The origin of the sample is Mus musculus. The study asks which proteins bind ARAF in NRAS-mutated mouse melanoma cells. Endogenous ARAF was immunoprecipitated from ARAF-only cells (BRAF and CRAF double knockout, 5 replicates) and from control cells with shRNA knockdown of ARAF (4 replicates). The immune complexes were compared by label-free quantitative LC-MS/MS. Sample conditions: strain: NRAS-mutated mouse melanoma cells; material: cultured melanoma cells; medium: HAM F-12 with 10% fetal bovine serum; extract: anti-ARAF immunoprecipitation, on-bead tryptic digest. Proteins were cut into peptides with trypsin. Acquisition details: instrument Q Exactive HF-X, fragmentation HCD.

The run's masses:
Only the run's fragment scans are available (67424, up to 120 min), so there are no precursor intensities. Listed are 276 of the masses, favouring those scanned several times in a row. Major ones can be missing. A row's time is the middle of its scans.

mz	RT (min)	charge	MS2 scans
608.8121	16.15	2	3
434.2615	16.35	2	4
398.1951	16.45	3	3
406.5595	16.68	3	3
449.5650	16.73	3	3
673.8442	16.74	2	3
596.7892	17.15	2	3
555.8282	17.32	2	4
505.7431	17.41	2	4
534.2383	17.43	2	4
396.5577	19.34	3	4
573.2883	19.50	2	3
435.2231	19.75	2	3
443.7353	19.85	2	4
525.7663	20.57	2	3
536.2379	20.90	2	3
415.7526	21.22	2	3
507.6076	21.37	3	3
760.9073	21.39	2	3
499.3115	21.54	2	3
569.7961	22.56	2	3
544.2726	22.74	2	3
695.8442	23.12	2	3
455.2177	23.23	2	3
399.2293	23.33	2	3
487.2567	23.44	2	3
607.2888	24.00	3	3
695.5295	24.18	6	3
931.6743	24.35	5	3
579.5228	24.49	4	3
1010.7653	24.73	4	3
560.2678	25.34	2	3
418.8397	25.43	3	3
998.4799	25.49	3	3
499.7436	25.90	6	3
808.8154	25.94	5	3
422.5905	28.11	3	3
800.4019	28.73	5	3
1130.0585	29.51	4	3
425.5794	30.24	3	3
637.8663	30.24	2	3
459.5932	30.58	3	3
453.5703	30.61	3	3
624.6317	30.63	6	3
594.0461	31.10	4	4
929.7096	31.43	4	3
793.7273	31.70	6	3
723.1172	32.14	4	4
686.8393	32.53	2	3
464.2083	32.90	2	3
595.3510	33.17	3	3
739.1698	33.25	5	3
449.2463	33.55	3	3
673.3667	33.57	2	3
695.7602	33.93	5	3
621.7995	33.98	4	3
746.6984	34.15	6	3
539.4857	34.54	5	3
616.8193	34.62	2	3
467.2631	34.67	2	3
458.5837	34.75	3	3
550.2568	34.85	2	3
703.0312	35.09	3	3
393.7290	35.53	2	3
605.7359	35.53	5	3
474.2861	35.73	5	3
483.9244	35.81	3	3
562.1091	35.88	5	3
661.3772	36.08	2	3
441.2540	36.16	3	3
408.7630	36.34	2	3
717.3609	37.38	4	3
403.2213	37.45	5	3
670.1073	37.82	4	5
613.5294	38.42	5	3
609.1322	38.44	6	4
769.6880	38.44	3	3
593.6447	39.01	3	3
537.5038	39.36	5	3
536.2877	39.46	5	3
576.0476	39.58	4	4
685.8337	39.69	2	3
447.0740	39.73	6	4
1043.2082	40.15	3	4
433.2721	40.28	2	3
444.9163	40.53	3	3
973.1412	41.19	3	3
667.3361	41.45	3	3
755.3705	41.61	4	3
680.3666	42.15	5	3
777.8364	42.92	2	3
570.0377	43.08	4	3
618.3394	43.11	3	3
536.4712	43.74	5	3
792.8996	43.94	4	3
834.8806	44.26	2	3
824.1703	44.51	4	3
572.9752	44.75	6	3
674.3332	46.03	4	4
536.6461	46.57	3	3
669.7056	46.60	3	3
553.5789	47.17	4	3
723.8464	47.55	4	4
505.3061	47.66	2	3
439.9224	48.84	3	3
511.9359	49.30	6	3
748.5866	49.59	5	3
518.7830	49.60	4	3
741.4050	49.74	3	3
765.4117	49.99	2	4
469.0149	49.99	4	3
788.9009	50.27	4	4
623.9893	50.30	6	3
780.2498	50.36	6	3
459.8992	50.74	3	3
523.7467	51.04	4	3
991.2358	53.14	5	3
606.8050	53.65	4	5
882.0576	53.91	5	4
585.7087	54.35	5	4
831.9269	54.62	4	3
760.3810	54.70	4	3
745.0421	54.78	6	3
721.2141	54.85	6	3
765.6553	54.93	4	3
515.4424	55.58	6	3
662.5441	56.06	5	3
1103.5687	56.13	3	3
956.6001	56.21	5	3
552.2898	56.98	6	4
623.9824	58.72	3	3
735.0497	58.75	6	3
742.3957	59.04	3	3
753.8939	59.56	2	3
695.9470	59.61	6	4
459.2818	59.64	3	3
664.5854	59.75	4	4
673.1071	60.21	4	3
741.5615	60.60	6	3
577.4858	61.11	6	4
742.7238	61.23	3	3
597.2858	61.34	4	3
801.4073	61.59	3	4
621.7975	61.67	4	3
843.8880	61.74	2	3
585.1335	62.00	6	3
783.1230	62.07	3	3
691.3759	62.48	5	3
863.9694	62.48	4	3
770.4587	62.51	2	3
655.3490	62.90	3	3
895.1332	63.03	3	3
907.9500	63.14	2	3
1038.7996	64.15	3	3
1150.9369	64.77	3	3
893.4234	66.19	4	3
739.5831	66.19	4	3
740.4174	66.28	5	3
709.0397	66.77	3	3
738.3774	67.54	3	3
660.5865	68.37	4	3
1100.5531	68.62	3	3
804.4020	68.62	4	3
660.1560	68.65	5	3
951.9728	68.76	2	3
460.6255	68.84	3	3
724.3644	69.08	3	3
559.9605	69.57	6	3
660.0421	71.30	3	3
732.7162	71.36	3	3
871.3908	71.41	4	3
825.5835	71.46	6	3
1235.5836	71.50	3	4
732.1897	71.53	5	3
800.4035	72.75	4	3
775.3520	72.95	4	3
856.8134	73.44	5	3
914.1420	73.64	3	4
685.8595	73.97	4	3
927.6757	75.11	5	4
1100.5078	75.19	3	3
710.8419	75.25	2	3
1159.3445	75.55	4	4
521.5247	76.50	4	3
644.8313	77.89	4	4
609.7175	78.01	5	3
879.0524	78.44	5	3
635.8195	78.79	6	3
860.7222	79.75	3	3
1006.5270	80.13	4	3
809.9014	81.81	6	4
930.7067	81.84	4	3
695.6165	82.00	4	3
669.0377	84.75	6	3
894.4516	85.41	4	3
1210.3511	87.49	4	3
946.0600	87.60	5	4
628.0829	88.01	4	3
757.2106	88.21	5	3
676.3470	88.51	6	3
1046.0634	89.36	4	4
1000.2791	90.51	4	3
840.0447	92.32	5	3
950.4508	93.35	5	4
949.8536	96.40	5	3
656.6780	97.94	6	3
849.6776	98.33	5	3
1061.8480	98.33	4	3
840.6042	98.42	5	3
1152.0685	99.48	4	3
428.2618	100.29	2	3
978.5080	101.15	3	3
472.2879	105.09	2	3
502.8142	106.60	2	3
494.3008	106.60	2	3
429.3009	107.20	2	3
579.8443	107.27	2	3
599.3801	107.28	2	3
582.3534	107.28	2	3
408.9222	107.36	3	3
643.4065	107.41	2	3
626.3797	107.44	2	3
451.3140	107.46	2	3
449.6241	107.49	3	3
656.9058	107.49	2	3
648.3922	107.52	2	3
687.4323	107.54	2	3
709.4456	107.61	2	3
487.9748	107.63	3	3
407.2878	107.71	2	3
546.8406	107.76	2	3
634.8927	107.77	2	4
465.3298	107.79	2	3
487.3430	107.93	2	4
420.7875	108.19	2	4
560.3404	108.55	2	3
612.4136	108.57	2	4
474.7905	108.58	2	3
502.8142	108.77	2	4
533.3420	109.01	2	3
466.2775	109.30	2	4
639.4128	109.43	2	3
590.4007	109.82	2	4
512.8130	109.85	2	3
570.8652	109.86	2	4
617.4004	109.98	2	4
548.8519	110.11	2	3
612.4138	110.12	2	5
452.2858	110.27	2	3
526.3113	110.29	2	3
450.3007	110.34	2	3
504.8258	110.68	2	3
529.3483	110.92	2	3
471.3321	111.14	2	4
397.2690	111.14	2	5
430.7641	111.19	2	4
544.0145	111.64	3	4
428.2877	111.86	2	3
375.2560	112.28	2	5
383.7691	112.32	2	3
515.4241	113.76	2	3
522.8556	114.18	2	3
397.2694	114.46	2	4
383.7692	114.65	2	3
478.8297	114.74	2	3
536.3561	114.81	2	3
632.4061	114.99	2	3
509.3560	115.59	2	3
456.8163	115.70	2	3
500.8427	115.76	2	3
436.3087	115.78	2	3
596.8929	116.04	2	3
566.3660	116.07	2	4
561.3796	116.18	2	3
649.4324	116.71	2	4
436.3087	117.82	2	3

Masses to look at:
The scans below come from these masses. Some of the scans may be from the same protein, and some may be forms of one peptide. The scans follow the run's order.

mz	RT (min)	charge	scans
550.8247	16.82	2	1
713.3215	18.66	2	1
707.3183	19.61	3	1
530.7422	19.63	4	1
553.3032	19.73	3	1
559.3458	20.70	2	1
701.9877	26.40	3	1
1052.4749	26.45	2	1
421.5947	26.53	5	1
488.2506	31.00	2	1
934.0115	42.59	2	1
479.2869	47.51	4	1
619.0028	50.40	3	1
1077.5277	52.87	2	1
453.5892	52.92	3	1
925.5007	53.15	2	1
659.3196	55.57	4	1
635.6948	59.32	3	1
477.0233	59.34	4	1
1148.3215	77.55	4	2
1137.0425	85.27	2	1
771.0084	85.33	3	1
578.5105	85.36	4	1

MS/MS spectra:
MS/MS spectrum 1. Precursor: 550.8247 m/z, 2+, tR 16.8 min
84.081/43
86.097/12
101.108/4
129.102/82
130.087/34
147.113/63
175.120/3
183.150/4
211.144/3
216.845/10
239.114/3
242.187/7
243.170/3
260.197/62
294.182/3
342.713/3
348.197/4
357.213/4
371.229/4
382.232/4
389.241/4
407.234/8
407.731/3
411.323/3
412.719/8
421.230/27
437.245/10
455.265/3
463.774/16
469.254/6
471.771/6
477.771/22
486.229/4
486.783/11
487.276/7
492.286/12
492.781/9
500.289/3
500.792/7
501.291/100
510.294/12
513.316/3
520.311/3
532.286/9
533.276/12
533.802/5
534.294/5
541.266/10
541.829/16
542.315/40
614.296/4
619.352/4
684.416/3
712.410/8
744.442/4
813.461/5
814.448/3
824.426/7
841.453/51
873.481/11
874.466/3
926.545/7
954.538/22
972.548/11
Candidate sequences:
1) KVERQAELK | 0.99
Protein: Polyadenylate-binding protein (Pabpc4, A3KFU5)
Fragment matches:
84.081,immonium K-NH3
86.097,immonium L/I
101.108,a1
129.102,y1-H2O
130.087,y1-NH3
147.113,y1
211.144,b2-NH3
242.187,y2-H2O
243.170,y2-NH3
260.197,y2
348.197,b6-NH3^2
357.213,b3
371.229,y3-H2O
389.241,y3
412.719,b7-NH3^2
421.230,b7^2
437.245,y7^2
469.254,b8-NH3^2
477.771,b8^2
486.783,y8^2
513.316,b4
542.315,parent-NH3^2
684.416,a6
712.410,b6
744.442,y6
813.461,a7
824.426,b7-NH3
841.453,b7
873.481,y7
926.545,a8
954.538,b8
972.548,y8

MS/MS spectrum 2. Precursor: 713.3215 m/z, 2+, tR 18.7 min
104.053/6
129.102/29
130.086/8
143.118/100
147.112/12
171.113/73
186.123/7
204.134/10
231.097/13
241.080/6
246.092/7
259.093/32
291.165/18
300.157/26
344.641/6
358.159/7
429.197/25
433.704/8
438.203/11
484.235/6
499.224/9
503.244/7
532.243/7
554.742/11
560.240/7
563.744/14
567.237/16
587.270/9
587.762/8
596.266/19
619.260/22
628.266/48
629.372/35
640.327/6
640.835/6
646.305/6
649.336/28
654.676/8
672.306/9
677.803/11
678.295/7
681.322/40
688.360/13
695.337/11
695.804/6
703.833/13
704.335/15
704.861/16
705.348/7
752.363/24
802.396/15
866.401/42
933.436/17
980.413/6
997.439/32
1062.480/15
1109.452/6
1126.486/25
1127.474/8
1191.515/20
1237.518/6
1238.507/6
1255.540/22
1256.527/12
Candidate sequences:
1) AVEEMNGKEM(ox)SGK | 0.99
Protein: Polyadenylate-binding protein (Pabpc4, A3KFU5)
Fragment matches:
104.053,immonium M
129.102,y1-H2O
130.086,y1-NH3
143.118,a2
147.112,y1
171.113,b2
186.123,y2-H2O
204.134,y2
231.097,EE-CO internal
241.080,EE-H2O internal
246.092,MN internal
259.093,EE internal
291.165,y3
300.157,b3
358.159,VEE internal
429.197,b4
433.704,y8^2
438.203,y4
499.224,y9^2
503.244,y5-CH4SO
532.243,a5
554.742,y10-H2O^2
560.240,b5
563.744,y10^2
567.237,y5
596.266,y11-CH4SO^2
619.260,y11-H2O^2
628.266,y11^2
677.803,y12^2
681.322,parent-CH4SO^2
688.360,y7-CH4SO
695.337,y6
752.363,y7
866.401,y8
980.413,y9-NH3
997.439,y9
1062.480,y10-CH4SO
1109.452,y10-NH3
1126.486,y10
1237.518,y11-H2O
1238.507,y11-NH3
1255.540,y11

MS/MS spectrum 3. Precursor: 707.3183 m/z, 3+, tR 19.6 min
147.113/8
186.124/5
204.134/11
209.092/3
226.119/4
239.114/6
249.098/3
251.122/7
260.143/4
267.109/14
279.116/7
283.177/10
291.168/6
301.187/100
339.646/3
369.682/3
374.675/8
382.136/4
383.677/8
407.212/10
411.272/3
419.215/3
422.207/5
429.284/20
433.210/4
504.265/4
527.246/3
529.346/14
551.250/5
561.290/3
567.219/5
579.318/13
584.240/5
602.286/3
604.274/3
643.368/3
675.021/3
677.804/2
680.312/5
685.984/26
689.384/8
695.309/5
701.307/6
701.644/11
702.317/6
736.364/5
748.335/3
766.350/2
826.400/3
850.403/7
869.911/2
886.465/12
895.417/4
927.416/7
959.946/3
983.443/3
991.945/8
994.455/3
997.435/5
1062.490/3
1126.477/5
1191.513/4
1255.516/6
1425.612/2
Compared with scan 2, the neutral mass is about 694.30 Da heavier. Recurring here: scan 2's y1, y2, y3, y9, y10, y11 and y12^2. Moved by the same mass: that scan's b3 to 994.455 (b9 here).
Candidate sequences:
1) HEDANKAVEEM(ox)NGKEMSGK | 0.99
Protein: Polyadenylate-binding protein (Pabpc4, A3KFU5)
Fragment matches:
147.113,y1
186.124,y2-H2O
204.134,y2
239.114,a2
249.098,b2-H2O
267.109,b2
291.168,y3
339.646,b6-NH3^2
374.675,b7-H2O^2
382.136,b3
383.677,b7^2
422.207,y4
433.210,b8^2
551.250,y5
567.219,b5
677.804,y12^2
685.984,parent-CH4SO^3
695.309,b6
701.307,parent-H2O^3
701.644,parent-NH3^3
736.364,y7
748.335,b7-H2O
766.350,b7
850.403,y8
869.911,y16^2
895.417,y17-CH4SO^2
927.416,y17^2
959.946,y18-CH4SO^2
983.443,y18-NH3^2
991.945,y18^2
994.455,b9
997.435,y9
1062.490,y10-CH4SO
1126.477,y10
1255.516,y11
1425.612,y13

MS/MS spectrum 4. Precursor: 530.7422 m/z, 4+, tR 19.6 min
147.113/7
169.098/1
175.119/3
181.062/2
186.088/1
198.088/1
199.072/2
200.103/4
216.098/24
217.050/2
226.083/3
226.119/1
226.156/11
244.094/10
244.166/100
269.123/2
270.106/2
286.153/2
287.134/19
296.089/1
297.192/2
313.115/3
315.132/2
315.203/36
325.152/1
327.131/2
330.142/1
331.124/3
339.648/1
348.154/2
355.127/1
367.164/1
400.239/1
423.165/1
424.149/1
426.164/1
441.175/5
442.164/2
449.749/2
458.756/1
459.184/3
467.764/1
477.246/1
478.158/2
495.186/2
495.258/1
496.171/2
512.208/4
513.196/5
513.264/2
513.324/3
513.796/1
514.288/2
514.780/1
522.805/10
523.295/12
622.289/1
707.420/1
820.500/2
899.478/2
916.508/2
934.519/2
Candidate sequences:
1) HEDANKAVEEM(ox)NGKEMSGK | 0.30
2) HEDANKAVEEMNGKEM(ox)SGK | 0.30
3) another sequence or form | 0.40
Protein: Polyadenylate-binding protein (Pabpc4, A3KFU5), if the peptide is right
Fragment matches, assuming the first:
147.113,y1
339.648,b6-NH3^2
348.154,b6^2

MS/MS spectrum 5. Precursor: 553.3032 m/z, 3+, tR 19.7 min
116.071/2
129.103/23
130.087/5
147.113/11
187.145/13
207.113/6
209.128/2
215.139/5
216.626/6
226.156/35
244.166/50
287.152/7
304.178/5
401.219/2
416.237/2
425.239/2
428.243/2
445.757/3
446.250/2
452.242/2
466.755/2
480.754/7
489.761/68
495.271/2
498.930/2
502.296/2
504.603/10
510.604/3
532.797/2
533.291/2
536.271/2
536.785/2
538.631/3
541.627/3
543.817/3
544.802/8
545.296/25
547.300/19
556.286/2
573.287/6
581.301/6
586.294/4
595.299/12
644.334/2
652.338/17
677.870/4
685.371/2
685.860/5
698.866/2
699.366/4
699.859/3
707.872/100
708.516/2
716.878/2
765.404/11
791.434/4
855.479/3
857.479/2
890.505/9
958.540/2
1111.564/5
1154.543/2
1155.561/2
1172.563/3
Candidate sequences:
1) FRHGFREGTTPKPK | 0.90
Protein: Large ribosomal subunit protein eL37 (Rpl37, Q9D823)
Fragment matches:
129.103,y1-H2O
130.087,y1-NH3
147.113,y1
226.156,y2-H2O
244.166,y2
287.152,b2-NH3
304.178,b2
401.219,b6^2
547.300,parent-H2O^3
586.294,b10-H2O^2
595.299,b10^2
677.870,y12^2
698.866,b12-H2O^2
699.366,b12-NH3^2
707.872,b12^2
857.479,y8
1172.563,b10-NH3

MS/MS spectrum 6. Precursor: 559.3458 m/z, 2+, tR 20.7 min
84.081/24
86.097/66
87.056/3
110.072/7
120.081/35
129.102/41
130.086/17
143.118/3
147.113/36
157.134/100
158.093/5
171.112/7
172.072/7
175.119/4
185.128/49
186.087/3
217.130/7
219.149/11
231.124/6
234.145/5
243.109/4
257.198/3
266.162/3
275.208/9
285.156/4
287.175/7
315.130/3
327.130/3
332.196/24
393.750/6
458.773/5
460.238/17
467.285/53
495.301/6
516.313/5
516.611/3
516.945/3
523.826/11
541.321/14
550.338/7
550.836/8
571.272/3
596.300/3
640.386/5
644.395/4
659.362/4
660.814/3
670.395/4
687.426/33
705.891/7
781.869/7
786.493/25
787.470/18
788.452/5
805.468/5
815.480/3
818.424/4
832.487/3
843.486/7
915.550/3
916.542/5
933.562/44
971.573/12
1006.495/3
Candidate sequences:
1) AIFVGRAQKK | 0.99
Protein: Polyadenylate-binding protein (Pabpc4, A3KFU5)
Fragment matches:
84.081,immonium K-NH3
86.097,immonium L/I
120.081,immonium F
129.102,y1-H2O
130.086,y1-NH3
147.113,y1
157.134,a2
185.128,b2
257.198,y2-H2O
275.208,y2
332.196,b3
393.750,y7^2
458.773,y8-NH3^2
467.285,y8^2
523.826,y9^2
550.338,parent-H2O^2
550.836,parent-NH3^2
670.395,y6-NH3
687.426,y6
786.493,y7
843.486,b8
916.542,y8-NH3
933.562,y8
971.573,b9

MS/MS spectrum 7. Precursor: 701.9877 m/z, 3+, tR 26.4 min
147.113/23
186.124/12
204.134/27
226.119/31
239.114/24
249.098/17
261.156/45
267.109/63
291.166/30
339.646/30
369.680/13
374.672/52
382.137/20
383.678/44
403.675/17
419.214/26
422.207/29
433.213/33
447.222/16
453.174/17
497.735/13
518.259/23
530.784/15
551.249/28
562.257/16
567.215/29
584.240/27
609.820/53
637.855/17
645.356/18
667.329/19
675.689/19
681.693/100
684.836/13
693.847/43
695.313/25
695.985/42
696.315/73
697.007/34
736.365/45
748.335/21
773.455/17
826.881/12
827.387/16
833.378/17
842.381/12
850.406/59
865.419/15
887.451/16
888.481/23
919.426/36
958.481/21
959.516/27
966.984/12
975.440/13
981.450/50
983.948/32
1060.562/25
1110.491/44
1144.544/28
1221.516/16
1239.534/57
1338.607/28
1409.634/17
Relative to scan 3, the neutral mass is about 15.99 Da lighter. Shared peaks include that scan's b8^2, y1, y2, y3, y4, y5, y7 and y8. Shifted by that mass, divided by the ion's charge: scan 3's y9 to 981.450, y10 to 1110.491, y11 to 1239.534, y13 to 1409.634, y17^2 to 919.426.
Candidate sequences:
1) HEDANKAVEEMNGKEMSGK | 0.99
Protein: Polyadenylate-binding protein (Pabpc4, A3KFU5)
Fragment matches:
147.113,y1
186.124,y2-H2O
204.134,y2
239.114,a2
249.098,b2-H2O
267.109,b2
291.166,y3
339.646,b6-NH3^2
374.672,b7-H2O^2
382.137,b3
383.678,b7^2
422.207,y4
433.213,b8^2
453.174,b4
497.735,b9^2
551.249,y5
562.257,b10^2
567.215,b5
695.313,b6
695.985,parent-H2O^3
696.315,parent-NH3^3
736.365,y7
748.335,b7-H2O
833.378,y8-NH3
850.406,y8
865.419,b8
919.426,y17^2
975.440,y18-NH3^2
981.450,y9
983.948,y18^2
1110.491,y10
1221.516,y11-H2O
1239.534,y11
1338.607,y12
1409.634,y13

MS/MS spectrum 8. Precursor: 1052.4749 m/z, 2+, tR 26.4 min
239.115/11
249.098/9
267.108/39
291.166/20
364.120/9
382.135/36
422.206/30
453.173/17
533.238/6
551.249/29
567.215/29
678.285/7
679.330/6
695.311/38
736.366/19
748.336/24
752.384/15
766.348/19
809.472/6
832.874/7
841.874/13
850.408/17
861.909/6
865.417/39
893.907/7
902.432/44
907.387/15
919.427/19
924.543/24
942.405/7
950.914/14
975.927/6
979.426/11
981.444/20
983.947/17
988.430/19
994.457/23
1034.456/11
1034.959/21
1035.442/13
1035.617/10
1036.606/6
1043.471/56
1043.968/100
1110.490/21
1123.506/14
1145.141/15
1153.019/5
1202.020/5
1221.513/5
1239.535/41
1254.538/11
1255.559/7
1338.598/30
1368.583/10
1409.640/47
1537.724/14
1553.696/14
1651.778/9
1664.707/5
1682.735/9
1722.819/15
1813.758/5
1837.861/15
Same neutral mass as scan 7, in a different charge state and at about the same time. The peaks in common include scan 7's y8, y9, y10, y11, y12, y13, y17^2 and y18^2.
Candidate sequences:
1) HEDANKAVEEMNGKEMSGK | 0.99
Protein: Polyadenylate-binding protein (Pabpc4, A3KFU5)
Fragment matches:
239.115,a2
249.098,b2-H2O
267.108,b2
291.166,y3
364.120,b3-H2O
382.135,b3
422.206,y4
453.173,b4
533.238,y5-H2O
551.249,y5
567.215,b5
678.285,b6-NH3
695.311,b6
736.366,y7
748.336,b7-H2O
766.348,b7
832.874,b15-H2O^2
841.874,b15^2
850.408,y8
861.909,y16^2
865.417,b8
907.387,b16^2
919.427,y17^2
942.405,b17-NH3^2
950.914,b17^2
979.426,b18^2
981.444,y9
983.947,y18^2
994.457,b9
1043.471,parent-H2O^2
1043.968,parent-NH3^2
1110.490,y10
1123.506,b10
1221.513,y11-H2O
1239.535,y11
1254.538,b11
1338.598,y12
1368.583,b12
1409.640,y13
1537.724,y14
1553.696,b14
1651.778,y15
1682.735,b15
1722.819,y16

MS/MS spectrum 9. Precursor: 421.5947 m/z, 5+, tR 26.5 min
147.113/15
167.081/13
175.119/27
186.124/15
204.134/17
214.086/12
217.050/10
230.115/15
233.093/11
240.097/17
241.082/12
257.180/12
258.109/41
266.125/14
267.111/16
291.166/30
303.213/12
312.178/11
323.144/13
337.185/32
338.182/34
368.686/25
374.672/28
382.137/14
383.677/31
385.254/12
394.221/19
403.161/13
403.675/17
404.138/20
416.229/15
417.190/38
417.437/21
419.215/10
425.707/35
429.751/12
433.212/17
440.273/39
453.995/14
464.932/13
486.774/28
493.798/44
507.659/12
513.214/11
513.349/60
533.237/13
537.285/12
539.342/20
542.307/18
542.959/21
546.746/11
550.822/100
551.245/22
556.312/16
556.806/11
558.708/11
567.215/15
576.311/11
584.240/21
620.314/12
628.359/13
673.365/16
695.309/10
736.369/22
Same neutral mass as scan 8, at another charge and at about the same time. The peaks in common include that scan's b2, b3, b5, b6, y3, y5 and y7.
Candidate sequences:
1) HEDANKAVEEMNGKEMSGK | 0.99
Protein: Polyadenylate-binding protein (Pabpc4, A3KFU5)
Fragment matches:
147.113,y1
186.124,y2-H2O
204.134,y2
267.111,b2
291.166,y3
368.686,y7^2
374.672,b7-H2O^2
382.137,b3
383.677,b7^2
417.190,y8-NH3^2
425.707,y8^2
433.212,b8^2
533.237,y5-H2O
546.746,y10-H2O^2
551.245,y5
567.215,b5
695.309,b6
736.369,y7

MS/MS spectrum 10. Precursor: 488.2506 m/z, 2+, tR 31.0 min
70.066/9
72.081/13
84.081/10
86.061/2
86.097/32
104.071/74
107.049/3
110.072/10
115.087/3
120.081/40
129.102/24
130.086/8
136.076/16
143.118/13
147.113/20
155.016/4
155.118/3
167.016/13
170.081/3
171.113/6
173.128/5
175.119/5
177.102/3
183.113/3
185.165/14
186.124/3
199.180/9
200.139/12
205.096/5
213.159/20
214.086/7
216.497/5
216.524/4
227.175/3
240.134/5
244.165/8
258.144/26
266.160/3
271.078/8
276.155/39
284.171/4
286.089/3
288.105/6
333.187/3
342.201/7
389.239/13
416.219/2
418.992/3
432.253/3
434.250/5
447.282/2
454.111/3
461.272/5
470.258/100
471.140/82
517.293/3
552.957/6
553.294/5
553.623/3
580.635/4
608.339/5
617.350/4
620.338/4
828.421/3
Candidate sequences:
1) FGYFGKEK | 0.99
Protein: N-acylneuraminate cytidylyltransferase (Cmas, Q99KK2)
Fragment matches:
84.081,immonium K-NH3
120.081,immonium F
129.102,y1-H2O
130.086,y1-NH3
136.076,immonium Y
147.113,y1
177.102,a2
205.096,b2
258.144,y2-H2O
276.155,y2
461.272,y4
608.339,y5
828.421,y7

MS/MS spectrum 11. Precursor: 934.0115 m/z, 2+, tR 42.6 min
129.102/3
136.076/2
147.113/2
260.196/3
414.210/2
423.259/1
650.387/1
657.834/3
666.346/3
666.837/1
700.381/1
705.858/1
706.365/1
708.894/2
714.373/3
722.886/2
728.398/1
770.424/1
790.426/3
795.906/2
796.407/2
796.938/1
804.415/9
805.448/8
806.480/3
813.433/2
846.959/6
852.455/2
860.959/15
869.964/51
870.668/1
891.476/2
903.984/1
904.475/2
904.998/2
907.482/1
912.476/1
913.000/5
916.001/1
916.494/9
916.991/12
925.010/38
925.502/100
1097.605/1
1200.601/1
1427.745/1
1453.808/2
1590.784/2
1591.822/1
Candidate sequences:
1) QERISRYQGVNLYIK | 0.99
Protein: Polyadenylate-binding protein (Pabpc4, A3KFU5)
Fragment matches:
129.102,y1-H2O
136.076,immonium Y
147.113,y1
260.196,y2
414.210,b3
423.259,y3
650.387,y5
657.834,b11-NH3^2
666.346,b11^2
714.373,b12-NH3^2
722.886,b12^2
770.424,b6
795.906,b13-NH3^2
796.407,b13-NH3^2+i
796.938,y13-NH3^2
804.415,b13^2
805.448,y13^2
806.480,y7
852.455,b14-NH3^2
860.959,b14^2
925.010,parent-H2O^2
925.502,parent-NH3^2
1097.605,y9
1200.601,b10-NH3
1427.745,b12-NH3
1453.808,y12
1590.784,b13-NH3

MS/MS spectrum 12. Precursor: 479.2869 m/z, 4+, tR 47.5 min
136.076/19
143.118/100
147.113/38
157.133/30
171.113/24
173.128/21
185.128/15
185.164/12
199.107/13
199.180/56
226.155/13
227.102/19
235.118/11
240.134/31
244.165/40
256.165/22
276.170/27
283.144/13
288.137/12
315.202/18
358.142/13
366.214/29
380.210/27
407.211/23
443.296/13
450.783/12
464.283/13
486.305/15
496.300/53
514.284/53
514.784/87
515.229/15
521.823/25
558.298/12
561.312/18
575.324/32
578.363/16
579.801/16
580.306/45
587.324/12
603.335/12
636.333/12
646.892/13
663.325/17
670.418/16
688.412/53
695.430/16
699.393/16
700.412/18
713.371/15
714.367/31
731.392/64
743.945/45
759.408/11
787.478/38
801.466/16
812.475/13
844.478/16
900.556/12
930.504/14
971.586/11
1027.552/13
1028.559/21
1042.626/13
Candidate sequences:
1) GLEKPPHLAALVLARGGSK | 0.99
Protein: N-acylneuraminate cytidylyltransferase (Cmas, Q99KK2)
Fragment matches:
143.118,a2
147.113,y1
171.113,b2
256.165,LAA internal
380.210,b7^2
450.783,y9^2
486.305,y10^2
496.300,y15^3
521.823,y11^2
558.298,y6-NH3
575.324,y6
578.363,y12^2
646.892,y13^2
670.418,b13^2
688.412,y7
695.430,y14^2
743.945,y15^2
759.408,b7
787.478,y8
812.475,b16^2
900.556,y9
971.586,y10
1042.626,y11
Probable second peptide in the scan: FKMPEMNIKAPK (3+, m/z 478.59): y2 244.165, b2 276.170, y3 315.202, b3 407.211, y4 443.296, y7 801.466, y8 930.504, y9 1027.552

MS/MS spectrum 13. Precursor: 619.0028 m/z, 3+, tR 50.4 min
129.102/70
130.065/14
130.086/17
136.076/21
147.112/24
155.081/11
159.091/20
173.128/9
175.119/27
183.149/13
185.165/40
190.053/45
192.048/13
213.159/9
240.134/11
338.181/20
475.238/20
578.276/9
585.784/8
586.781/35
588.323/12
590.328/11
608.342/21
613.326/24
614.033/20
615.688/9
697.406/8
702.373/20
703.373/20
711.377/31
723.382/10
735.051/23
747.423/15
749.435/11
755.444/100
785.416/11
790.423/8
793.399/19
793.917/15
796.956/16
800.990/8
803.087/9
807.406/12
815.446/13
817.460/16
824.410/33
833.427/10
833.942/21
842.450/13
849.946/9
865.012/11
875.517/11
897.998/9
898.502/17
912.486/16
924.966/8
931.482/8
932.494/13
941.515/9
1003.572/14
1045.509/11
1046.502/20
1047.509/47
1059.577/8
Candidate sequences:
1) RIPGTDRFPGINENLR | 0.90
Protein: Dedicator of cytokinesis protein 8 (Dock8, Q8C147)
Fragment matches:
175.119,y1
608.342,y10^2
613.326,parent-NH3^3
793.399,y14^2
815.446,y7
849.946,y15^2
912.486,y8
1059.577,y9

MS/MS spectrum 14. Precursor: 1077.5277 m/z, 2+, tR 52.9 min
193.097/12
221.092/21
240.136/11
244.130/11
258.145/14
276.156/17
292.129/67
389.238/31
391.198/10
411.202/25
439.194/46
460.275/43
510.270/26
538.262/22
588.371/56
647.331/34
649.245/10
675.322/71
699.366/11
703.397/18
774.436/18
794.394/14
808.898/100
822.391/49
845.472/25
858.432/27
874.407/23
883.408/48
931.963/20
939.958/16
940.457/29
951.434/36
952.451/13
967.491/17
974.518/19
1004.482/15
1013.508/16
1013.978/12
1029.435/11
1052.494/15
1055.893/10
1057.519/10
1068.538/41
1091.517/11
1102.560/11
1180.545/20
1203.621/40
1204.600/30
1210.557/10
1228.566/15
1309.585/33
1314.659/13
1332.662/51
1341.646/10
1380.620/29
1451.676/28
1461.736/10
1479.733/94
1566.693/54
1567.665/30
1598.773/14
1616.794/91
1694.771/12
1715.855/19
Candidate sequences:
1) GYAFVHFETQEAADKAIEK | 0.99
Protein: Polyadenylate-binding protein (Pabpc4, A3KFU5)
Fragment matches:
193.097,a2
221.092,b2
244.130,DK internal
258.145,y2-H2O
276.156,y2
292.129,b3
389.238,y3
411.202,a4
439.194,b4
460.275,y4
510.270,a5
538.262,b5
588.371,y5
647.331,a6
675.322,b6
703.397,y6
774.436,y7
794.394,a7
808.898,y14^2
822.391,b7
845.472,y8
858.432,y15^2
874.407,b16-H2O^2
883.408,b16^2
931.963,y16^2
939.958,b17^2
940.457,b17^2+i
951.434,b8
967.491,y17^2
974.518,y9
1004.482,b18^2
1052.494,b9
1068.538,parent-H2O^2
1102.560,y10
1180.545,b10
1203.621,y11
1309.585,b11
1314.659,y12-H2O
1332.662,y12
1380.620,b12
1451.676,b13
1461.736,y13-H2O
1479.733,y13
1566.693,b14
1598.773,y14-H2O
1616.794,y14
1694.771,b15
1715.855,y15

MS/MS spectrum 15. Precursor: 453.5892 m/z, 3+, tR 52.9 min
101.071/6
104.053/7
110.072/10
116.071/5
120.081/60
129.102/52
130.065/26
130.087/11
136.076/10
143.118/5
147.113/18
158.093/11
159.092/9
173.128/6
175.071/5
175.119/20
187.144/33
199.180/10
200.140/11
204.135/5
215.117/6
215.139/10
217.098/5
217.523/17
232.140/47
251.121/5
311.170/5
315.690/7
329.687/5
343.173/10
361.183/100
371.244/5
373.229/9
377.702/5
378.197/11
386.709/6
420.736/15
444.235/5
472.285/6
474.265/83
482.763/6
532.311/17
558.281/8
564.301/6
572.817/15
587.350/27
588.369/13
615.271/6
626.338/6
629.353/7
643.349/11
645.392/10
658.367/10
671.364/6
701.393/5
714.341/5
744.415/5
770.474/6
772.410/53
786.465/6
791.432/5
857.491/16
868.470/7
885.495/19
Candidate sequences:
1) TLRTWNLIEGR | 0.99
Protein: p21-activated protein kinase-interacting protein 1 (Pak1ip1, Q9DCE5)
Fragment matches:
158.093,y1-NH3
159.092,immonium W
175.119,y1
187.144,a2
215.117,y2-NH3
215.139,b2
232.140,y2
329.687,b5^2
343.173,y3-H2O
361.183,y3
371.244,b3
377.702,b6-H2O^2
378.197,b6-NH3^2
386.709,b6^2
444.235,y7^2
472.285,b4
474.265,y4
558.281,RTWN internal
564.301,y9-NH3^2
572.817,y9^2
587.350,y5
629.353,y10^2
658.367,b5
701.393,y6
744.415,a6
772.410,b6
868.470,b7-NH3
885.495,b7

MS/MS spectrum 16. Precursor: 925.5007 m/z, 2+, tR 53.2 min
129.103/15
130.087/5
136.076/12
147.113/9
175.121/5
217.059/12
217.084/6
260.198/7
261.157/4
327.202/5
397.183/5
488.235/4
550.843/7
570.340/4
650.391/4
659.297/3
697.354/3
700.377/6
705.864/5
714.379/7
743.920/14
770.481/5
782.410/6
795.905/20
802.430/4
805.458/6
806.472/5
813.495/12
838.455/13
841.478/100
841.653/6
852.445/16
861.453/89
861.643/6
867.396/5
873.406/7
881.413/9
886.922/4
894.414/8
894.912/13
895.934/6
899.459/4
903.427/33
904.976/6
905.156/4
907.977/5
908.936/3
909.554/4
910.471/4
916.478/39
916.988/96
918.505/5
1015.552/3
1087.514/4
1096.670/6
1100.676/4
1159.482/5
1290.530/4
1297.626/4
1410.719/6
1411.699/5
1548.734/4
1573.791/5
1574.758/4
Compared with scan 11, this peptide measures about 17.02 Da lighter. The peaks in common include scan 11's y1, y2, y5, y7 and y13^2. Shifted by that mass, divided by the ion's charge: that scan's b3 to 397.183, b12^2 to 714.379, b13^2 to 795.905, b14^2 to 852.445.
Candidate sequences:
1) (pyro)-QERISRYQGVNLYIK | 0.99
Protein: Polyadenylate-binding protein (Pabpc4, A3KFU5)
Fragment matches:
129.103,y1-H2O
130.087,y1-NH3
136.076,immonium Y
147.113,y1
260.198,y2
327.202,VNL internal
397.183,b3
650.391,y5
705.864,b12-NH3^2
714.379,b12^2
795.905,b13^2
805.458,y13^2
806.472,y7
852.445,b14^2
861.453,y14-NH3^2
916.478,b7
916.988,parent-NH3^2
1297.626,b11-NH3
1410.719,b12-NH3
1573.791,b13-NH3

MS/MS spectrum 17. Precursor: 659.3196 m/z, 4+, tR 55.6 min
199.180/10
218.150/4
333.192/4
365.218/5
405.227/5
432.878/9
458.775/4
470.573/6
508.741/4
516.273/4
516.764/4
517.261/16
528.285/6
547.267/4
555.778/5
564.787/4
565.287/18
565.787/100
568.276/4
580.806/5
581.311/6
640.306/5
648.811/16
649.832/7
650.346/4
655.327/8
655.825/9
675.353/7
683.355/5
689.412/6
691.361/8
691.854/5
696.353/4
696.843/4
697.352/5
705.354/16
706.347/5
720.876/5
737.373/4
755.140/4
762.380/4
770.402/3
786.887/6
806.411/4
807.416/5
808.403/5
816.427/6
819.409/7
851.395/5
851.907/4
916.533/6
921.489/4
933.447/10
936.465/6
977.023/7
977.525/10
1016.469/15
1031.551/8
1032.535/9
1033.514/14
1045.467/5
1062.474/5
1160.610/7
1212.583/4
Candidate sequences:
1) RPRRQDWDGELYENGSFYFAK | 0.99
Protein: N-acylneuraminate cytidylyltransferase (Cmas, Q99KK2)
Fragment matches:
218.150,y2
365.218,y3
405.227,b6^2
432.878,b10^3
470.573,b11^3
528.285,y4
547.267,b8-NH3^2
555.778,b8^2
640.306,b10-NH3^2
648.811,b10^2
675.353,y5
696.353,b11-H2O^2
696.843,b11-NH3^2
705.354,b11^2
762.380,y6
786.887,b12^2
819.409,y7
933.447,y8
977.525,b7-H2O
1045.467,y9-NH3

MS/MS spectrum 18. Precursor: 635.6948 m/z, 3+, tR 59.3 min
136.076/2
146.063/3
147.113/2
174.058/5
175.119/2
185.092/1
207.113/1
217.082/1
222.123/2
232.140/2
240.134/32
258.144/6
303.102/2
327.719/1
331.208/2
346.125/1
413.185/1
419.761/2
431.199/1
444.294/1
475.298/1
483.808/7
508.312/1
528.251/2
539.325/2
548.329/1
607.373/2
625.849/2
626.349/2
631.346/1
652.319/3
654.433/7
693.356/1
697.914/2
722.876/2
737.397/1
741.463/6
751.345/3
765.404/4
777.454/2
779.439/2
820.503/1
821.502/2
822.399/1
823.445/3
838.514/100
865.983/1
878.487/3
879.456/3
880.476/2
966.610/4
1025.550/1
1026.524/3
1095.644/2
Candidate sequences:
1) TLRTWNLIEGRSAFIK | 0.60
2) another sequence or form | 0.40
Protein: p21-activated protein kinase-interacting protein 1 (Pak1ip1, Q9DCE5), if the peptide is right
Fragment matches:
147.113,y1
823.445,b14^2
Probable second peptide in the scan: SRGFGFILFKDSSSVEK (3+, m/z 635.33): b6 652.319, y7 751.345, b7 765.404, b8 878.487, b9 1025.550

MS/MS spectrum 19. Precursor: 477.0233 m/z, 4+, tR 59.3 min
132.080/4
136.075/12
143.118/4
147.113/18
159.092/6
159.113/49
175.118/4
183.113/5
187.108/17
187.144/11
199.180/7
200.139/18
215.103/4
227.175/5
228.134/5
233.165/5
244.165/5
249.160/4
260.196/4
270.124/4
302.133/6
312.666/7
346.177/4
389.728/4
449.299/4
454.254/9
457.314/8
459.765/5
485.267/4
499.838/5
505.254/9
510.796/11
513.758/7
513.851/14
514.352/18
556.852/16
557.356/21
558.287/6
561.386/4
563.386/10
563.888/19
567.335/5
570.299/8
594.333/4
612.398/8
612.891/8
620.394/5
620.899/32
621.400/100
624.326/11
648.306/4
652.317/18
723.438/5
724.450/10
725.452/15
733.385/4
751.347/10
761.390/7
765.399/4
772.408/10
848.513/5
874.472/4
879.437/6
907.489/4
Candidate sequences:
1) TLRTWNLIEGRSAFIK | 0.90
Protein: p21-activated protein kinase-interacting protein 1 (Pak1ip1, Q9DCE5)
Fragment matches:
147.113,y1
159.092,immonium W
187.144,a2
228.134,b4-NH3^2
260.196,y2
389.728,y7^2
454.254,y8^2
510.796,y9^2
567.335,y10^2
772.408,b6
907.489,y8

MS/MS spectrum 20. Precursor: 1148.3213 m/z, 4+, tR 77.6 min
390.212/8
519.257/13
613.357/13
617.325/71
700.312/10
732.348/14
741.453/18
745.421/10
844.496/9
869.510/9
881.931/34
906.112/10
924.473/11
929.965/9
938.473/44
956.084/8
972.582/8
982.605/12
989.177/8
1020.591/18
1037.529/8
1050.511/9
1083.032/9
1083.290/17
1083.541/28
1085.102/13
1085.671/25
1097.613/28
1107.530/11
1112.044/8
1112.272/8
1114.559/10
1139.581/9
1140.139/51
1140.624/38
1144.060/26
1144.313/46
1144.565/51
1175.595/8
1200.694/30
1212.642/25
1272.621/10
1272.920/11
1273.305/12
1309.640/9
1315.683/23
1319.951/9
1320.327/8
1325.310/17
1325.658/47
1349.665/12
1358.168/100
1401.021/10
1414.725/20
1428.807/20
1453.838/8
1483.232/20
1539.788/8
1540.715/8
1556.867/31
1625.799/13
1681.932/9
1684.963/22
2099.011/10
Candidate sequences: no confident match

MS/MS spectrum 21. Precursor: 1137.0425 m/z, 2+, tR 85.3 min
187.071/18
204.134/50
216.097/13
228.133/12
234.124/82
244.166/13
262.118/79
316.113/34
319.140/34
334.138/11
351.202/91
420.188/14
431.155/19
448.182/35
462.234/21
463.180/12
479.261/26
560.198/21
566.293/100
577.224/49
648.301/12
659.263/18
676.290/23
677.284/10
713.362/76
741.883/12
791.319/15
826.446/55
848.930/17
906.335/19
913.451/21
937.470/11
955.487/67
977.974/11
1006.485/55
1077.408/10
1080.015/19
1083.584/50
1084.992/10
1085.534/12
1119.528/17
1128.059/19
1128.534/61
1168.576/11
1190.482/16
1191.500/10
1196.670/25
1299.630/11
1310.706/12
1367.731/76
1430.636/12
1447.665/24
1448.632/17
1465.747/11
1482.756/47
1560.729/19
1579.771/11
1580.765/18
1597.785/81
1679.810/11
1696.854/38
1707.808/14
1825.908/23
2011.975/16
Candidate sequences:
1) NFGEEVDDGNLKELFSQFGK | 0.99
Protein: Polyadenylate-binding protein (Pabpc4, A3KFU5)
Fragment matches:
187.071,GE internal
204.134,y2
216.097,SQ internal
228.133,NL internal
234.124,a2
262.118,b2
316.113,GEE internal
319.140,b3
334.138,FGE internal
351.202,y3
420.188,a4
431.155,b4-NH3
448.182,b4
462.234,y4-NH3
463.180,FGEE internal
479.261,y4
560.198,b5-NH3
566.293,y5
577.224,b5
648.301,a6
659.263,b6-NH3
676.290,b6
713.362,y6
741.883,y13^2
791.319,b7
826.446,y7
848.930,y15^2
913.451,y16^2
937.470,y8-H2O
955.487,y8
977.974,y17^2
1006.485,y18^2
1077.408,b10
1080.015,y19^2
1083.584,y9
1128.534,parent-NH3^2
1196.670,y10
1310.706,y11
1367.731,y12
1482.756,y13
1560.729,b14
1579.771,y14-H2O
1580.765,y14-NH3
1597.785,y14
1696.854,y15
1825.908,y16
2011.975,y18

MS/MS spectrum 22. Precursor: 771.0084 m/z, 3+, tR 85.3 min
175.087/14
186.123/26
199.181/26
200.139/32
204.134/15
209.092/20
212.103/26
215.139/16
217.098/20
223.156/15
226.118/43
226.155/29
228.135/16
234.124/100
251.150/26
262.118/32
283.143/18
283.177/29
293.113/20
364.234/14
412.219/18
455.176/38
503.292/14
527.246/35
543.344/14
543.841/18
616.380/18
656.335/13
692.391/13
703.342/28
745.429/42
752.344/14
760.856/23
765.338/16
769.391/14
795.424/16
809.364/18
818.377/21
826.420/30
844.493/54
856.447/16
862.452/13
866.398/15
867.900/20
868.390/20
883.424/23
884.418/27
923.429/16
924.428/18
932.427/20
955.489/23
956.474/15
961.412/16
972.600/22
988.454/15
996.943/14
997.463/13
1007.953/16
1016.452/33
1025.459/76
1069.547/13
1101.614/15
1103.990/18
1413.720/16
Candidate sequences:
1) NFGEEVDDGNLKELFSQFGK, carrying a calcium ion in place of two protons (+37.947 Da) at an undetermined site | 0.40
2) another sequence or form | 0.60
Protein: Polyadenylate-binding protein (Pabpc4, A3KFU5), if the peptide is right
Fragment matches:
186.123,y2-H2O
204.134,y2
234.124,a2
262.118,b2
752.344,y13-NH3^2
760.856,y13^2
765.338,parent-NH3^3
809.364,y14-H2O^2
818.377,y14^2
867.900,y15^2
923.429,y16-H2O^2
932.427,y16^2
955.489,y8
996.943,y17^2
1016.452,y18-H2O^2
1025.459,y18^2

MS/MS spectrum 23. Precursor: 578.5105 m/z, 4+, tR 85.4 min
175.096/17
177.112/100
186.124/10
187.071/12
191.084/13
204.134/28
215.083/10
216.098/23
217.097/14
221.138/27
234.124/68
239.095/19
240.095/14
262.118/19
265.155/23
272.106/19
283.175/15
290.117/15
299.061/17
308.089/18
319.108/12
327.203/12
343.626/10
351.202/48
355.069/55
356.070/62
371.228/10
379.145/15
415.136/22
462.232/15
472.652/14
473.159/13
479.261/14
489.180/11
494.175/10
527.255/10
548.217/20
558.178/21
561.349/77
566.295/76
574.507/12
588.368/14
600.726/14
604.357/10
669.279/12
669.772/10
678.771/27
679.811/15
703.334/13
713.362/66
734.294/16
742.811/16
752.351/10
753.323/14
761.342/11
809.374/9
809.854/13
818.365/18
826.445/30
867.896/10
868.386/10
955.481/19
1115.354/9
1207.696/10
Candidate sequences: unknown

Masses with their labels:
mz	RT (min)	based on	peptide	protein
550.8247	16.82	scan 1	KVERQAELK	Pabpc4
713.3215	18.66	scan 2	AVEEMNGKEM(ox)SGK	Pabpc4
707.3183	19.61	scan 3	HEDANKAVEEM(ox)NGKEMSGK	Pabpc4
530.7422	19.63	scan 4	HEDANKAVEEM(ox)NGKEMSGK (only a guess)	Pabpc4, if the peptide is right
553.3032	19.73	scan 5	FRHGFREGTTPKPK	Rpl37
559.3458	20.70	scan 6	AIFVGRAQKK	Pabpc4
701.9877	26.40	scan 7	HEDANKAVEEMNGKEMSGK	Pabpc4
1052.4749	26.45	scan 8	HEDANKAVEEMNGKEMSGK	Pabpc4
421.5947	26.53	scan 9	HEDANKAVEEMNGKEMSGK	Pabpc4
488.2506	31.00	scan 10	FGYFGKEK	Cmas
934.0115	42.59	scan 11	QERISRYQGVNLYIK	Pabpc4
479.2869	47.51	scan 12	GLEKPPHLAALVLARGGSK	Cmas
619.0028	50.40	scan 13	RIPGTDRFPGINENLR	Dock8
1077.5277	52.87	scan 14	GYAFVHFETQEAADKAIEK	Pabpc4
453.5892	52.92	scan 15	TLRTWNLIEGR	Pak1ip1
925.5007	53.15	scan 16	(pyro)-QERISRYQGVNLYIK	Pabpc4
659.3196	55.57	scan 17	RPRRQDWDGELYENGSFYFAK	Cmas
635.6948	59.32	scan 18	TLRTWNLIEGRSAFIK (uncertain)	Pak1ip1, if the peptide is right
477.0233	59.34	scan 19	TLRTWNLIEGRSAFIK	Pak1ip1
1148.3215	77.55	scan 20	unknown	-
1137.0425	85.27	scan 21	NFGEEVDDGNLKELFSQFGK	Pabpc4
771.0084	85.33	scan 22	NFGEEVDDGNLKELFSQFGK, carrying a calcium ion in place of two protons (+37.947 Da) at an undetermined site (only a guess)	Pabpc4, if the peptide is right
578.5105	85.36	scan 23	unknown	-

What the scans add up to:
- Scans 1, 2, 3, 6, 7, 8, 9, 11, 14, 16 and 21: 7 peptides of Polyadenylate-binding protein (Pabpc4, A3KFU5). These scans cover residues 139-157, 197-216, 241-277 and 285-299 of its 631 residues. Scans 4 and 22 may belong here too.
- Scans 10, 12 and 17: 3 peptides of N-acylneuraminate cytidylyltransferase (Cmas, Q99KK2). These scans cover residues 36-54, 199-219 and 262-269 of its 432 residues.
- Scans 15 and 19: 2 peptides of p21-activated protein kinase-interacting protein 1 (Pak1ip1, Q9DCE5). These scans cover residues 146-161 of its 382 residues. Scan 18 may belong here too.